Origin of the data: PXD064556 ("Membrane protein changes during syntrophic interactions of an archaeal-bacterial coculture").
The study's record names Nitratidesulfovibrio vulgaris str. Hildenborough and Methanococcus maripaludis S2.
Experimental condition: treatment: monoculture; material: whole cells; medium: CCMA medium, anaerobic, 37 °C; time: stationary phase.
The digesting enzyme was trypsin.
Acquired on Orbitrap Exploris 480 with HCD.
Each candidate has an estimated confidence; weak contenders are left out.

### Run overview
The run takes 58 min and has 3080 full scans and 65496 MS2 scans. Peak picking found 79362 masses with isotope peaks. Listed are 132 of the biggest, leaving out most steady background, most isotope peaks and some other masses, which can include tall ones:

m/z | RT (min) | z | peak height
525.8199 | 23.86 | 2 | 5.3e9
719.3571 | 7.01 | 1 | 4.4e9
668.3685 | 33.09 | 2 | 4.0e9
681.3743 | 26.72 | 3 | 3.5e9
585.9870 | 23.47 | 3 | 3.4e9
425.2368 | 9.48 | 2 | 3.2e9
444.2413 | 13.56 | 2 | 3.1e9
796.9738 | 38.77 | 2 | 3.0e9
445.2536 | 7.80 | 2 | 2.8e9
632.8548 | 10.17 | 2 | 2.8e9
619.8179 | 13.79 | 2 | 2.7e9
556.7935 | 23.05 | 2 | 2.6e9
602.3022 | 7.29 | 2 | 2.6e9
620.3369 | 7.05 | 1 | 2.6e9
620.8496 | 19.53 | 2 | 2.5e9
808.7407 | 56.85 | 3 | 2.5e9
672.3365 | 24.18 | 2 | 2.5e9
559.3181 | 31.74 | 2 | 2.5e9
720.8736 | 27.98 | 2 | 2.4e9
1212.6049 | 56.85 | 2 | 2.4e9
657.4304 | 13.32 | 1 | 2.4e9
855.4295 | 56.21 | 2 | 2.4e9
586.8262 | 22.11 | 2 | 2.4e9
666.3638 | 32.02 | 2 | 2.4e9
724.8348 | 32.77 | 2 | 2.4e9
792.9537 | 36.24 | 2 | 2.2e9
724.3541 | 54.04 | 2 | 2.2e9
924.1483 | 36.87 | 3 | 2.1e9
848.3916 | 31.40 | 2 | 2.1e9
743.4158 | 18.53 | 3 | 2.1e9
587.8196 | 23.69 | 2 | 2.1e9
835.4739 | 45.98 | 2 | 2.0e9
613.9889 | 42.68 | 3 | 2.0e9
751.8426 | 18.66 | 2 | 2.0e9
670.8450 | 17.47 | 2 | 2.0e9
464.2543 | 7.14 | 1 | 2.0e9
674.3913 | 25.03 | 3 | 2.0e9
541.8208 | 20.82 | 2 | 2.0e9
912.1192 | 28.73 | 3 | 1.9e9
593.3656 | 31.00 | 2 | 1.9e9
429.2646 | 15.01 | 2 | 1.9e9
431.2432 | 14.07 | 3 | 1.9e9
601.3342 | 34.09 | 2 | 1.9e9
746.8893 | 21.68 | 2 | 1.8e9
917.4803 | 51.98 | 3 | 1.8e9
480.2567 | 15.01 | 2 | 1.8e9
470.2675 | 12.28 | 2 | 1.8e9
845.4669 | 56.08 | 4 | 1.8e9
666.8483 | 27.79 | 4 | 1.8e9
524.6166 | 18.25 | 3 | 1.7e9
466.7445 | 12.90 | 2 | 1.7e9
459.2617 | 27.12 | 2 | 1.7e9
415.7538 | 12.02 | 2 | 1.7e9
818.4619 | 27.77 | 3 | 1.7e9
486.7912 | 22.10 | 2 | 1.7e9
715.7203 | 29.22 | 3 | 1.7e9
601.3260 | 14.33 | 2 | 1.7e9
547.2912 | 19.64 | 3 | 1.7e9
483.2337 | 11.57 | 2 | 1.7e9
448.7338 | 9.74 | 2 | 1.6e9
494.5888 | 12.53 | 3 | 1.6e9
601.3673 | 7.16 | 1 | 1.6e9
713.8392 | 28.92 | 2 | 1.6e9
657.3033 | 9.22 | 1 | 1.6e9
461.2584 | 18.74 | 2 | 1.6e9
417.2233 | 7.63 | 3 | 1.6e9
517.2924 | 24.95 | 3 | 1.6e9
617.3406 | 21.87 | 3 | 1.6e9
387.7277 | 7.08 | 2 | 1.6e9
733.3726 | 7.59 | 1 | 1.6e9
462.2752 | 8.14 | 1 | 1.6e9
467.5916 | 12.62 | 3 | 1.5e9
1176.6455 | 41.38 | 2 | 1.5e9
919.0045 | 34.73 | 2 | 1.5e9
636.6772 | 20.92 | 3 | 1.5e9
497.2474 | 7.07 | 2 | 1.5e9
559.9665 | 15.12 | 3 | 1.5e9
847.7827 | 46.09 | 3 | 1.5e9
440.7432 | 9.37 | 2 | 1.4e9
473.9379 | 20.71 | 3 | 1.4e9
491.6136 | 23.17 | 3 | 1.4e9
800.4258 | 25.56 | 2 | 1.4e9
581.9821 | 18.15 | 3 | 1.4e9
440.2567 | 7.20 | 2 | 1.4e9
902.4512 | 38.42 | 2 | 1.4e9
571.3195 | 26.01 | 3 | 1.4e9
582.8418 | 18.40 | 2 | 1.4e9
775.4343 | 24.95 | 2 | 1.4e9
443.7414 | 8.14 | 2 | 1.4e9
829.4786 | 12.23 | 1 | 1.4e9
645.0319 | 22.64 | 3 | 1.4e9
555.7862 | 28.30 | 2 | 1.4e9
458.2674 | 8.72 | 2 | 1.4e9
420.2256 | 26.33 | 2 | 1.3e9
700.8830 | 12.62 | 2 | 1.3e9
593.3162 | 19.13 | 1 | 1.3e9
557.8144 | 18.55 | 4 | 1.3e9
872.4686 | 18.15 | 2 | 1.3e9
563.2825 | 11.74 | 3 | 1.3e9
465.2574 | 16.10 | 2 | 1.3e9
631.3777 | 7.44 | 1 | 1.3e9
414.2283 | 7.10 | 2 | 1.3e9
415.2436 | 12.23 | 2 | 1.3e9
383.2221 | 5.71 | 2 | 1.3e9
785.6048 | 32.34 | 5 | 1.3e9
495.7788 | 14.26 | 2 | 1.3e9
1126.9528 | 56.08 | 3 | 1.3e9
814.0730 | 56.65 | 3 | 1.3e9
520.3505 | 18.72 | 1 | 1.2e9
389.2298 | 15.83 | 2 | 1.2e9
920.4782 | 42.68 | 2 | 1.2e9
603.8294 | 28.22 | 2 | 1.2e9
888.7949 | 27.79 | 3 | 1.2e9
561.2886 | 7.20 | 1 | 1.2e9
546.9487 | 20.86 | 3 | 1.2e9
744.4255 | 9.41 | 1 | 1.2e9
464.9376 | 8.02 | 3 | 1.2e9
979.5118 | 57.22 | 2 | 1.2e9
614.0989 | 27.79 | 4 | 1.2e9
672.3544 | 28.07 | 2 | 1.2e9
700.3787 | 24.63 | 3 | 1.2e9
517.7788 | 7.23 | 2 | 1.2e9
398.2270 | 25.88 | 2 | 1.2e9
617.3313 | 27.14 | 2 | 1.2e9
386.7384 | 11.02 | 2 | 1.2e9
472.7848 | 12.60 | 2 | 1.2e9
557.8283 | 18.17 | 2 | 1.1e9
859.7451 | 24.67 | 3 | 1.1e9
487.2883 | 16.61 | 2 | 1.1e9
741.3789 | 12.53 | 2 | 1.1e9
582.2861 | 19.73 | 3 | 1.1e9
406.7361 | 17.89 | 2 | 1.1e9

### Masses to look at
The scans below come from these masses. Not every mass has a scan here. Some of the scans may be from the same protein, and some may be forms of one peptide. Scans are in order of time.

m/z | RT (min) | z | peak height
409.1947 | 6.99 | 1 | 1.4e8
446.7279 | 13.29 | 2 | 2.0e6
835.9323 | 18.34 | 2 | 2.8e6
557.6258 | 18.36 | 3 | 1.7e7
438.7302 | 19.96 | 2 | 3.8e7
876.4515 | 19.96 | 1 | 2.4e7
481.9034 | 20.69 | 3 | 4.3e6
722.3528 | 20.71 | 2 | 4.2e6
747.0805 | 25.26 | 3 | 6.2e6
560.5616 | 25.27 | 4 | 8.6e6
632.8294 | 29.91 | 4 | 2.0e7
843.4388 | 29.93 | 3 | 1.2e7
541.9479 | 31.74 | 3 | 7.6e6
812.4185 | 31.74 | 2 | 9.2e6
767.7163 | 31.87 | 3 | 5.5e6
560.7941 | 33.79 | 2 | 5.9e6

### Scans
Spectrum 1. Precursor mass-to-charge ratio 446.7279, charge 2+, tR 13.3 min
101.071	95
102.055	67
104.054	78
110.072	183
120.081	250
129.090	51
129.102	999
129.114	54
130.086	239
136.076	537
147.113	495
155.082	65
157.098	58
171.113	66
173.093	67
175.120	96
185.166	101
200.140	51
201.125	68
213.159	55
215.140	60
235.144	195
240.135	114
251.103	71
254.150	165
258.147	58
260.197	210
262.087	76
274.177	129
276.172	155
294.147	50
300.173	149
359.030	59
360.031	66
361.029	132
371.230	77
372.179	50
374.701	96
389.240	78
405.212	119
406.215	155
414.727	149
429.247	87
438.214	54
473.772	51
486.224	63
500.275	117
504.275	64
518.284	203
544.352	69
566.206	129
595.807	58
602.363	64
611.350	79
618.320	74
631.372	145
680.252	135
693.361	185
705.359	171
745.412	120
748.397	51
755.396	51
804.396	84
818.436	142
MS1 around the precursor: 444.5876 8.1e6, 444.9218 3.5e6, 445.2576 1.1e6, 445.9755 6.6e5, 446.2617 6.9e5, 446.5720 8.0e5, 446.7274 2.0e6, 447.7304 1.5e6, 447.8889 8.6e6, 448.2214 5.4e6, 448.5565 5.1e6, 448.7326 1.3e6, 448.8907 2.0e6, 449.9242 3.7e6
Fragment assignments: Imm-E (102.055), Imm-M (104.054), y1-H2O (129.102), y1-NH3 (130.086), y1 (147.113), y2 (260.197), b2 (262.087), y3-H2O (371.230), int. IEE (372.179), y3 (389.240), parent-CH4SO^2 (414.727), parent-NH3^2 (438.214), int. NIEE (486.224), y4-H2O (500.275), y4 (518.284), y5 (631.372), y6 (745.412)
Interpretation: M[Oxidation]NIEEIK
Probability correct: 0.99
Next best: none found
Protein: ABC transporter ATPase subunit (MMP0272, Q6M0J8)

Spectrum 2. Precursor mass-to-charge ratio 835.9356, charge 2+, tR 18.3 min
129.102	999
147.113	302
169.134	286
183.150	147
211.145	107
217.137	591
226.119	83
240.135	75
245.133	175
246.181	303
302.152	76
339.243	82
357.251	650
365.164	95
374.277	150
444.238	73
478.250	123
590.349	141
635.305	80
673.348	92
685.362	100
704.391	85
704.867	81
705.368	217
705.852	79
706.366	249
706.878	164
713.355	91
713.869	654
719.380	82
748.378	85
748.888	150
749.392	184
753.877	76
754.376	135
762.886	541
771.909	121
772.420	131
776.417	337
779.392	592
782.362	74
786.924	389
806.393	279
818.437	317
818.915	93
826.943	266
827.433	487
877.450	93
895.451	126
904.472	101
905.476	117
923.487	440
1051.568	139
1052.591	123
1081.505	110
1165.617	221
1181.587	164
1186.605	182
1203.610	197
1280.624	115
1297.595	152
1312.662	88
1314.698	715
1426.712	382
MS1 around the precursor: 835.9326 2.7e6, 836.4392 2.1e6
Fragment assignments: y1-H2O (129.102), y1 (147.113), a2 (217.137), b2 (245.133), y2 (246.181), b3 (302.152), y3-NH3 (357.251), y3 (374.277), y5 (590.349), y12^2 (685.362), y13-H2O^2 (704.867), y13-NH3^2 (705.368), b13^2 (713.355), y13^2 (713.869), y6 (719.380), b7 (748.378), b14-H2O^2 (753.877), b14-NH3^2 (754.376), b14^2 (762.886), y7 (776.417), y14^2 (779.392), parent-H2O^2 (826.943), parent-NH3^2 (827.433), b8-H2O (877.450), b8 (895.451), y8-H2O (905.476), y8 (923.487), y9 (1051.568), b10 (1081.505), y10 (1165.617), b12 (1297.595), y13 (1426.712)
Interpretation: IMGGFNKFGESEKVK
Probability correct: 0.99
Next best: none found
Protein: ABC transporter ATPase subunit (MMP0272, Q6M0J8)

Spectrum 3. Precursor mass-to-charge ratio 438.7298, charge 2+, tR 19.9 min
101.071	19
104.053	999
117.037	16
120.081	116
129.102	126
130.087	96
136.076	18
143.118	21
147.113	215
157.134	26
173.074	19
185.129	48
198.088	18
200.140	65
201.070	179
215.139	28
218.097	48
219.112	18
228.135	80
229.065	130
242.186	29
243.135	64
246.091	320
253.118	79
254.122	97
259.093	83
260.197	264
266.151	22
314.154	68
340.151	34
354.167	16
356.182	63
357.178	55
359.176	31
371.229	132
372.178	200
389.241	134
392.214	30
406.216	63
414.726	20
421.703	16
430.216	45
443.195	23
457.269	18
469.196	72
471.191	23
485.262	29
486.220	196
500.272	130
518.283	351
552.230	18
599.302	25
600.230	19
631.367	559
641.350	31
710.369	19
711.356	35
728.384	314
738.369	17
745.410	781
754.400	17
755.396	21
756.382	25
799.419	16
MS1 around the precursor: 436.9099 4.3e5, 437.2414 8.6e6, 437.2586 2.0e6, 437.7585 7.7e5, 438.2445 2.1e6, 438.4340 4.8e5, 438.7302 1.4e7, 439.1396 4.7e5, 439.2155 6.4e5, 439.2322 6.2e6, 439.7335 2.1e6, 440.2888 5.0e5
Against scan 1, the neutral mass is about 16.00 Da lighter. Recurring here: that scan's y1, y2, y3, y4, y5 and y6. Moved by the same mass: scan 1's b2 to 246.091.
Fragment assignments: Imm-M (104.053), y1-H2O (129.102), y1-NH3 (130.087), y1 (147.113), int. NI-CO (200.140), int. IE-CO (215.139), a2 (218.097), int. NI (228.135), b2-NH3 (229.065), y2-H2O (242.186), int. IE (243.135), b2 (246.091), int. EE (259.093), y2 (260.197), int. IEE-H2O (354.167), int. NIE (357.178), b3 (359.176), y3-H2O (371.229), int. IEE (372.178), y3 (389.241), parent-NH3^2 (430.216), b4-NH3 (471.191), int. IEEI (485.262), int. NIEE (486.220), y4-H2O (500.272), y4 (518.283), b5-NH3 (600.230), y5 (631.367), y6-NH3 (728.384), y6 (745.410)
Interpretation: MNIEEIK
Probability correct: 0.99
Next best: none found
Protein: ABC transporter ATPase subunit (MMP0272, Q6M0J8)

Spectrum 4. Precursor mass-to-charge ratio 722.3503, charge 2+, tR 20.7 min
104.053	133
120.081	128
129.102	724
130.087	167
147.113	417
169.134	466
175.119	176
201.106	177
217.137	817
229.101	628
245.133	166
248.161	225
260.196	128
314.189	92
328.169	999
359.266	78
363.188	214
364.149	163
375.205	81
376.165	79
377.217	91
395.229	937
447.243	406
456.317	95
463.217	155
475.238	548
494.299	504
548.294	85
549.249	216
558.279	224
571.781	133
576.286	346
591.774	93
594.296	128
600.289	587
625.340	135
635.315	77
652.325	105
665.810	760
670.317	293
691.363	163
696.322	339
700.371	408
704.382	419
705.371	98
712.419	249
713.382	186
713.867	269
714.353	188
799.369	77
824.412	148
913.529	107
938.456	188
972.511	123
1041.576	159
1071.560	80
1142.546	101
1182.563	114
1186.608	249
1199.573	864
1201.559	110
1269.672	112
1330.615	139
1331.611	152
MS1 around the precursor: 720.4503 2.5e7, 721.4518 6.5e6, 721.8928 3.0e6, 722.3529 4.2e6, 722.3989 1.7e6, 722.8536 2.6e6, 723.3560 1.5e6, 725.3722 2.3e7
Compared with scan 2, the neutral mass is about 227.17 Da lighter. Shared peaks include that scan's b2 and y1. Moved by the same mass, divided by the ion's charge: that scan's y7 to 549.249 (y5 here), y8 to 696.322 (y6 here), y9 to 824.412 (y7 here), y10 to 938.456 (y8 here), y12^2 to 571.781 (y10^2 here).
Fragment assignments: Imm-M (104.053), Imm-F (120.081), y1-H2O (129.102), y1-NH3 (130.087), y1 (147.113), a2 (217.137), b2 (245.133), y3 (363.188), int. GGFN (376.165), y5 (549.249), y10^2 (571.781), y11-NH3^2 (591.774), y11^2 (600.289), y12^2 (665.810), y6 (696.322), y7 (824.412), y8 (938.456), y10 (1142.546), y11-NH3 (1182.563), y11 (1199.573), y12 (1330.615), y12+i (1331.611)
Interpretation: IMGGFNKFGESEK
Probability correct: 0.99
Next best: none found
Protein: ABC transporter ATPase subunit (MMP0272, Q6M0J8)

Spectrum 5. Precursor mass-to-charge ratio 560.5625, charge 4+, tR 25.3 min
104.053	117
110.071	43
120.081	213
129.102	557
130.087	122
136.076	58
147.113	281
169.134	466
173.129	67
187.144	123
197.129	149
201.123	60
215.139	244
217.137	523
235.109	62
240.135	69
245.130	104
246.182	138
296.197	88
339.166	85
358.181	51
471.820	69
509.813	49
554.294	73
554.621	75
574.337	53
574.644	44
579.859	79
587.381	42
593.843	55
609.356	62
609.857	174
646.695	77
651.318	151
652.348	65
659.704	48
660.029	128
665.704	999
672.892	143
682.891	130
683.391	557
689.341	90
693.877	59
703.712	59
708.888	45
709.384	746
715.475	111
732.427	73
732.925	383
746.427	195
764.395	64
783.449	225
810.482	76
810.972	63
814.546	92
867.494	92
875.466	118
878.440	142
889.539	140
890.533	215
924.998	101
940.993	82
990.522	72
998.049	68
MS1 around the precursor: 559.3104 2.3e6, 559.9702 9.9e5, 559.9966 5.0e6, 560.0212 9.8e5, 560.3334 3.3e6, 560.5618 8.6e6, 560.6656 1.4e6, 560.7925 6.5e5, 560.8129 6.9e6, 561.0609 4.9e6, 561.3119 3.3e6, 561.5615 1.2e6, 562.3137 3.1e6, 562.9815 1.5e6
Compared with scan 2, the neutral mass is about 568.36 Da heavier. Shared peaks include scan 2's b2, y1 and y2. Moved by the same mass, divided by the ion's charge: that scan's y13^2 to 998.049 (y18^2 here).
Fragment assignments: Imm-M (104.053), Imm-F (120.081), y1-H2O (129.102), y1-NH3 (130.087), y1 (147.113), y3^2 (173.129), a2 (217.137), b2 (245.130), y2 (246.182), y8^2 (471.820), y10^2 (579.859), y5 (587.381), y17^3 (646.695), y18^3 (665.704), y12^2 (672.892), y19^3 (709.384), y6 (715.475), y13^2 (746.427), y14^2 (810.482), y7 (814.546), y15^2 (867.494), y18^2 (998.049)
Interpretation: IMGGFNKFGESEKVKELVVK
Probability correct: 0.99
Next best: none found
Protein: ABC transporter ATPase subunit (MMP0272, Q6M0J8)

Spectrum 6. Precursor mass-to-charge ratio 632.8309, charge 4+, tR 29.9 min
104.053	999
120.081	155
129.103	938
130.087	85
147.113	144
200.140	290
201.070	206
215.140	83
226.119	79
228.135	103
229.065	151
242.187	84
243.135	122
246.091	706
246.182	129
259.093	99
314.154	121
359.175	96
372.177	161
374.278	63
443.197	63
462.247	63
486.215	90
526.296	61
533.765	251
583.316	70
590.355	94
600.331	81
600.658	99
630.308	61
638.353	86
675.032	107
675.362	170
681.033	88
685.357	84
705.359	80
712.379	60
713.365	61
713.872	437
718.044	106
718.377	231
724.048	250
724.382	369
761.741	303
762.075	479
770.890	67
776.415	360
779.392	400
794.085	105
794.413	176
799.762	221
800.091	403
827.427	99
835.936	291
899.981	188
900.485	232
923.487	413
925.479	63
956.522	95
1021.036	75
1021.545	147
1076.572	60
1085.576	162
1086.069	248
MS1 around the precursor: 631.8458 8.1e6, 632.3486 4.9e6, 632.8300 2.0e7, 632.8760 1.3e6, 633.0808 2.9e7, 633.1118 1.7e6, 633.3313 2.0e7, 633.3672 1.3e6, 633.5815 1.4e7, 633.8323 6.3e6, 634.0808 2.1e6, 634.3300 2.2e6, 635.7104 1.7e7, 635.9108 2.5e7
Compared with scan 2, the neutral mass is about 857.44 Da heavier. Shared peaks include scan 2's y2, y3, y5, y7, y8, y12^2, y13^2 and y14^2.
Fragment assignments: Imm-M (104.053), Imm-F (120.081), y1-H2O (129.103), y1-NH3 (130.087), y1 (147.113), int. NI-CO (200.140), int. IE-CO (215.140), int. NI (228.135), b2-NH3 (229.065), int. IK (242.187), int. IE (243.135), b2 (246.091), y2 (246.182), int. EE (259.093), b3 (359.175), int. IEE (372.177), y3 (374.278), y8^2 (462.247), y9^2 (526.296), y10^2 (583.316), y5 (590.355), y18^3 (681.033), y12^2 (685.357), y13-NH3^2 (705.359), y13^2 (713.872), y19^3 (724.048), y19^3+i (724.382), y20^3 (761.741), y20^3+i (762.075), y7 (776.415), y14^2 (779.392), b14-H2O^2 (794.413), y21^3 (799.762), y21^3+i (800.091), y15-NH3^2 (827.427), y15^2 (835.936), y16^2 (899.981), y16^2+i (900.485), y8 (923.487), y17^2 (956.522), y18^2 (1021.036), y18^2+i (1021.545), y19-H2O^2 (1076.572), y19^2 (1085.576), y19^2+i (1086.069)
Interpretation: MNIEEIKIMGGFNKFGESEKVK
Probability correct: 0.99
Next best: none found
Protein: ABC transporter ATPase subunit (MMP0272, Q6M0J8)

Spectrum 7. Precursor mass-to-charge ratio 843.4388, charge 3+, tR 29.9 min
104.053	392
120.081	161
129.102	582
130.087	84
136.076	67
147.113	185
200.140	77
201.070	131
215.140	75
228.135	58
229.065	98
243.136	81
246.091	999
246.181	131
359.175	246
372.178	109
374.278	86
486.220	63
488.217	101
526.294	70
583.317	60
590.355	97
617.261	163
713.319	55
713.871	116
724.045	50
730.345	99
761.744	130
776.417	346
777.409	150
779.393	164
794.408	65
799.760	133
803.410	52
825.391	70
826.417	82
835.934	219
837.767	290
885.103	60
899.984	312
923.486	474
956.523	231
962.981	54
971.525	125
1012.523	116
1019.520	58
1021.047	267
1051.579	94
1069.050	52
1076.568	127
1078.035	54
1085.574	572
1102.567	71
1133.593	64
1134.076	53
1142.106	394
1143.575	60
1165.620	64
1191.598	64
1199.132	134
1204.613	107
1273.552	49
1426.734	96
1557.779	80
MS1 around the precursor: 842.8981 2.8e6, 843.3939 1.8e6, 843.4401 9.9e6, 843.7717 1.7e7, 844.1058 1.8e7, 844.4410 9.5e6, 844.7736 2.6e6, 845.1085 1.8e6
The same neutral mass as scan 6, in a different charge state and at about the same time. The peaks in common include scan 6's y15^2, y16^2, y17^2, y18^2, y19^2, y19^3, y20^3 and y21^3.
Fragment assignments: Imm-M (104.053), Imm-F (120.081), y1-H2O (129.102), y1-NH3 (130.087), y1 (147.113), int. NI-CO (200.140), int. IE-CO (215.140), int. NI (228.135), b2-NH3 (229.065), int. IE (243.136), b2 (246.091), y2 (246.181), b3 (359.175), int. IEE (372.178), y3 (374.278), int. NIEE (486.220), b4 (488.217), y9^2 (526.294), y10^2 (583.317), y5 (590.355), b5 (617.261), b6-NH3 (713.319), y13^2 (713.871), y19^3 (724.045), b6 (730.345), y20^3 (761.744), y7 (776.417), y14^2 (779.393), b14-H2O^2 (794.408), y21^3 (799.760), b14^2 (803.410), y15^2 (835.934), parent-NH3^3 (837.767), y16^2 (899.984), y8 (923.486), y17^2 (956.523), b8 (971.525), y18-NH3^2 (1012.523), y18^2 (1021.047), y9 (1051.579), y19-H2O^2 (1076.568), y19^2 (1085.574), b9 (1102.567), y20-NH3^2 (1133.593), y20^2 (1142.106), y10 (1165.620), b21^2 (1191.598), y21^2 (1199.132), y13 (1426.734), y14 (1557.779)
Interpretation: MNIEEIKIMGGFNKFGESEKVK
Probability correct: 0.99
Next best: none found
Protein: ABC transporter ATPase subunit (MMP0272, Q6M0J8)

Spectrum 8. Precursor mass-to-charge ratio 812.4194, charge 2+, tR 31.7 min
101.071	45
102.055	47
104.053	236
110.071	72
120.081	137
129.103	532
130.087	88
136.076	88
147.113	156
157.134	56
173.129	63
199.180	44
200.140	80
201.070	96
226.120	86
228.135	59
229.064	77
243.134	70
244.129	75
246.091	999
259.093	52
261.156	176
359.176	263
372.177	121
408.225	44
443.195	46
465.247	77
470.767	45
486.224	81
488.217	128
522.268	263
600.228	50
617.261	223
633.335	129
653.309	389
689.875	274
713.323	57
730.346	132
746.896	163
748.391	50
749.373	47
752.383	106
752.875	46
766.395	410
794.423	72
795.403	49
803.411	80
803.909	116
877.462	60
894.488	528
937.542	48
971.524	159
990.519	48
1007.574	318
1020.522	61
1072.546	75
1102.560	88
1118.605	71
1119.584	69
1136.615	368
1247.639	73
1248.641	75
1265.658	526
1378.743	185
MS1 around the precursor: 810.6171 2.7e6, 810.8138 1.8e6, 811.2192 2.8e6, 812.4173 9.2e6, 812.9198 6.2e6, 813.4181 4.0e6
Against scan 3, the neutral mass is about 747.38 Da heavier. The peaks in common include scan 3's b2, b3 and y1. Moved by the same mass: that scan's y2 to 1007.574 (y9 here), y3 to 1136.615 (y10 here), y4 to 1265.658 (y11 here), y5 to 1378.743 (y12 here).
Fragment assignments: Imm-E (102.055), Imm-M (104.053), Imm-F (120.081), y1-H2O (129.103), y1-NH3 (130.087), y1 (147.113), int. NI-CO (200.140), int. NI (228.135), b2-NH3 (229.064), int. IE (243.134), y2-NH3 (244.129), b2 (246.091), int. EE (259.093), y2 (261.156), b3 (359.176), int. IEE (372.177), y3 (408.225), y4 (465.247), int. NIEE (486.224), b4 (488.217), y5 (522.268), b5 (617.261), y11^2 (633.335), y6 (653.309), y12^2 (689.875), b6-NH3 (713.323), b6 (730.346), y13^2 (746.896), y7-NH3 (749.373), y7 (766.395), parent-H2O^2 (803.411), parent-NH3^2 (803.909), y8-NH3 (877.462), y8 (894.488), b8 (971.524), y9 (1007.574), b9 (1102.560), y10-H2O (1118.605), y10-NH3 (1119.584), y10 (1136.615), y11-H2O (1247.639), y11-NH3 (1248.641), y11 (1265.658), y12 (1378.743)
Interpretation: MNIEEIKIMGGFNK
Probability correct: 0.99
Next best: none found
Protein: ABC transporter ATPase subunit (MMP0272, Q6M0J8)

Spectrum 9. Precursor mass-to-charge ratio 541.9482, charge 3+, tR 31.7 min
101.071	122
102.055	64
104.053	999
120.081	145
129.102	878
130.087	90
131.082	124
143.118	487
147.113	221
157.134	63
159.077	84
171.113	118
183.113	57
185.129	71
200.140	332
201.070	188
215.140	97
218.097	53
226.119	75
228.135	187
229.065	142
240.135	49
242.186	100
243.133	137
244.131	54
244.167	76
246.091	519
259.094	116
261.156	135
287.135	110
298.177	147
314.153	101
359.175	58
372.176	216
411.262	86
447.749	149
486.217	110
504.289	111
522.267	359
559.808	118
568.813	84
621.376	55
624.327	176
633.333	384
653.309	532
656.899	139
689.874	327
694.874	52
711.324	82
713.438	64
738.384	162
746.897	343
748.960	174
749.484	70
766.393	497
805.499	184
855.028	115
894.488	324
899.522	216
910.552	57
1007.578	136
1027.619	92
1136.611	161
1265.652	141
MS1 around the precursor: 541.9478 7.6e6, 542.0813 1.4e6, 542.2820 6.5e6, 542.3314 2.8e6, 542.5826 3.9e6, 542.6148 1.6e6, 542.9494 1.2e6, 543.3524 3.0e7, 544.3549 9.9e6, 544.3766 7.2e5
The same neutral mass as scan 8, in a different charge state and at about the same time. Recurring here: scan 8's y7, y8, y9, y10, y11, y11^2, y12^2 and y13^2.
Fragment assignments: Imm-E (102.055), Imm-M (104.053), Imm-F (120.081), y1-H2O (129.102), y1-NH3 (130.087), y2^2 (131.082), y1 (147.113), int. NI-CO (200.140), int. IE-CO (215.140), a2 (218.097), int. NI (228.135), b2-NH3 (229.065), int. IK (242.186), int. IE (243.133), y2-NH3 (244.131), b2 (246.091), int. EE (259.094), y2 (261.156), b3 (359.175), int. IEE (372.176), y8^2 (447.749), int. NIEE (486.217), y9^2 (504.289), y5 (522.267), y10-H2O^2 (559.808), y10^2 (568.813), y11-H2O^2 (624.327), y11^2 (633.333), y6 (653.309), y12^2 (689.874), y13-NH3^2 (738.384), y13^2 (746.897), y7 (766.393), y8 (894.488), y9 (1007.578), y10 (1136.611), y11 (1265.652)
Interpretation: MNIEEIKIMGGFNK
Probability correct: 0.99
Next best: none found
Protein: ABC transporter ATPase subunit (MMP0272, Q6M0J8)

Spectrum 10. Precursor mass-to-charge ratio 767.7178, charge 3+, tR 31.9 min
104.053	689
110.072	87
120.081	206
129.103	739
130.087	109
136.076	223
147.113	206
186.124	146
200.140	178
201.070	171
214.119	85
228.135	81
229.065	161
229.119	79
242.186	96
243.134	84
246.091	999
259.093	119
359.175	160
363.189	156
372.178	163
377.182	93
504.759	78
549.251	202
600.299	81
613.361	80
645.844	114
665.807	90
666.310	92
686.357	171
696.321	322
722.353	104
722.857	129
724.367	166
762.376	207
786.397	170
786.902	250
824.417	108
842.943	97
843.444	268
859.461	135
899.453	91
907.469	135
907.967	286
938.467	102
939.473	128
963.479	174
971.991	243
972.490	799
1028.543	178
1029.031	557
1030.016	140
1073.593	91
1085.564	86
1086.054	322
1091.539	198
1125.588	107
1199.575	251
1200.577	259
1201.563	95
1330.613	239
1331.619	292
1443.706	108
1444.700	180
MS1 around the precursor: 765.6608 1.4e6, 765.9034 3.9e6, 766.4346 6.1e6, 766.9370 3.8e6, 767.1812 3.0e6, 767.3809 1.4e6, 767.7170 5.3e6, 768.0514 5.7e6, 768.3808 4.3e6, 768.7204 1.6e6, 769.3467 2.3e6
Relative to scan 6, the neutral mass is about 227.16 Da lighter. Recurring here: that scan's b2, b3 and y1. Shifted by that mass, divided by the ion's charge: scan 6's y5 to 363.189 (y3 here), y7 to 549.251 (y5 here), y8 to 696.321 (y6 here), y13^2 to 600.299 (y11^2 here), y14^2 to 665.807 (y12^2 here).
Fragment assignments: Imm-M (104.053), Imm-F (120.081), y1-H2O (129.103), y1-NH3 (130.087), y1 (147.113), int. NI-CO (200.140), int. NI (228.135), b2-NH3 (229.065), int. IK (242.186), int. IE (243.134), b2 (246.091), int. EE (259.093), b3 (359.175), y3 (363.189), int. IEE (372.178), y5 (549.251), y11^2 (600.299), y12^2 (665.807), y12^2+i (666.310), y6 (696.321), y13^2 (722.353), y13^2+i (722.857), y14^2 (786.397), y14^2+i (786.902), y7 (824.417), y15^2 (842.943), y16^2 (907.469), y16^2+i (907.967), y8 (938.467), y17-NH3^2 (963.479), y17^2 (971.991), y18^2 (1028.543), y19^2 (1085.564), y11 (1199.575), y11+i (1200.577), y12 (1330.613), y12+i (1331.619), y13 (1443.706), y13+i (1444.700)
Interpretation: MNIEEIKIMGGFNKFGESEK
Probability correct: 0.99
Next best: none found
Protein: ABC transporter ATPase subunit (MMP0272, Q6M0J8)

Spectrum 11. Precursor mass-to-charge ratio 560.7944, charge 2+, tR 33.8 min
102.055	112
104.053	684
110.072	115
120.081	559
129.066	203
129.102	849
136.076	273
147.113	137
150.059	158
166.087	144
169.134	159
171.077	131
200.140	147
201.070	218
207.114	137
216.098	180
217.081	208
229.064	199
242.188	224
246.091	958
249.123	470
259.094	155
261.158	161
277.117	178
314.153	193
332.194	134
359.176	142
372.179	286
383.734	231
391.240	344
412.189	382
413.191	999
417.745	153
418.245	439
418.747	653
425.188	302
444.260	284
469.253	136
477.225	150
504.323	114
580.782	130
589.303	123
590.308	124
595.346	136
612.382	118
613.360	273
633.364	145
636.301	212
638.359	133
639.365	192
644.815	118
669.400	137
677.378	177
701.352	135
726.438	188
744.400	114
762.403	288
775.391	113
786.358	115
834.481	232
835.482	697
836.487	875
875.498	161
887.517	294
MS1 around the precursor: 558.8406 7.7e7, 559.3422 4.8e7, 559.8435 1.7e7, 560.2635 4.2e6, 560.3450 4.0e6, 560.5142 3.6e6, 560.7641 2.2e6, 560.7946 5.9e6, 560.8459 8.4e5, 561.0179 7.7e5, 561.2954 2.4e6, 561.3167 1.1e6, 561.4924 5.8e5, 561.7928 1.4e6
Compared with scan 3, the neutral mass is about 244.13 Da heavier. The peaks in common include that scan's b2 and b3. Shifted by that mass: that scan's y1 to 391.240 (y3 here), y2 to 504.323 (y4 here), y3 to 633.364 (y5 here), y4 to 762.403 (y6 here), y5 to 875.498 (y7 here).
Fragment assignments: Imm-E (102.055), Imm-M (104.053), y1 (150.059), b2-NH3 (229.064), b2 (246.091), b3 (359.176), y3 (391.240), y4 (504.323), y5 (633.364), y6-H2O (744.400), y6 (762.403), y7 (875.498)
Interpretation: MNIEEIKIM
Probability correct: 0.99
Next best: none found
Protein: ABC transporter ATPase subunit (MMP0272, Q6M0J8)

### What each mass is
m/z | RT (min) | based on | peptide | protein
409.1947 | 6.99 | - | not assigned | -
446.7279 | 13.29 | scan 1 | M[Oxidation]NIEEIK | ABC transporter ATPase subunit (Q6M0J8)
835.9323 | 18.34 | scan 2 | IMGGFNKFGESEKVK | ABC transporter ATPase subunit (Q6M0J8)
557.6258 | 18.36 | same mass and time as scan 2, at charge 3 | IMGGFNKFGESEKVK | ABC transporter ATPase subunit (Q6M0J8)
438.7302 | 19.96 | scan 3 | MNIEEIK | ABC transporter ATPase subunit (Q6M0J8)
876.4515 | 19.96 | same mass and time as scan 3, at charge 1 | MNIEEIK | ABC transporter ATPase subunit (Q6M0J8)
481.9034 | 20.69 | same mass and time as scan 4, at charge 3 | IMGGFNKFGESEK | ABC transporter ATPase subunit (Q6M0J8)
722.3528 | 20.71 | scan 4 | IMGGFNKFGESEK | ABC transporter ATPase subunit (Q6M0J8)
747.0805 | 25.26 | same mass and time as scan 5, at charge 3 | IMGGFNKFGESEKVKELVVK | ABC transporter ATPase subunit (Q6M0J8)
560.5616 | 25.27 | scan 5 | IMGGFNKFGESEKVKELVVK | ABC transporter ATPase subunit (Q6M0J8)
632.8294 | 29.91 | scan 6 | MNIEEIKIMGGFNKFGESEKVK | ABC transporter ATPase subunit (Q6M0J8)
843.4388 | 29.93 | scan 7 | MNIEEIKIMGGFNKFGESEKVK | ABC transporter ATPase subunit (Q6M0J8)
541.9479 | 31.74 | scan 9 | MNIEEIKIMGGFNK | ABC transporter ATPase subunit (Q6M0J8)
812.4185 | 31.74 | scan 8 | MNIEEIKIMGGFNK | ABC transporter ATPase subunit (Q6M0J8)
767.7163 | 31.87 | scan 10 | MNIEEIKIMGGFNKFGESEK | ABC transporter ATPase subunit (Q6M0J8)
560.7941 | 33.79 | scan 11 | MNIEEIKIM | ABC transporter ATPase subunit (Q6M0J8)

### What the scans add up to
- Scans 1, 2, 3, 4, 5, 6, 7, 8, 9, 10 and 11: 8 peptides of ABC transporter ATPase subunit (MMP0272, Q6M0J8). These scans cover residues 1-27 of its 263 residues.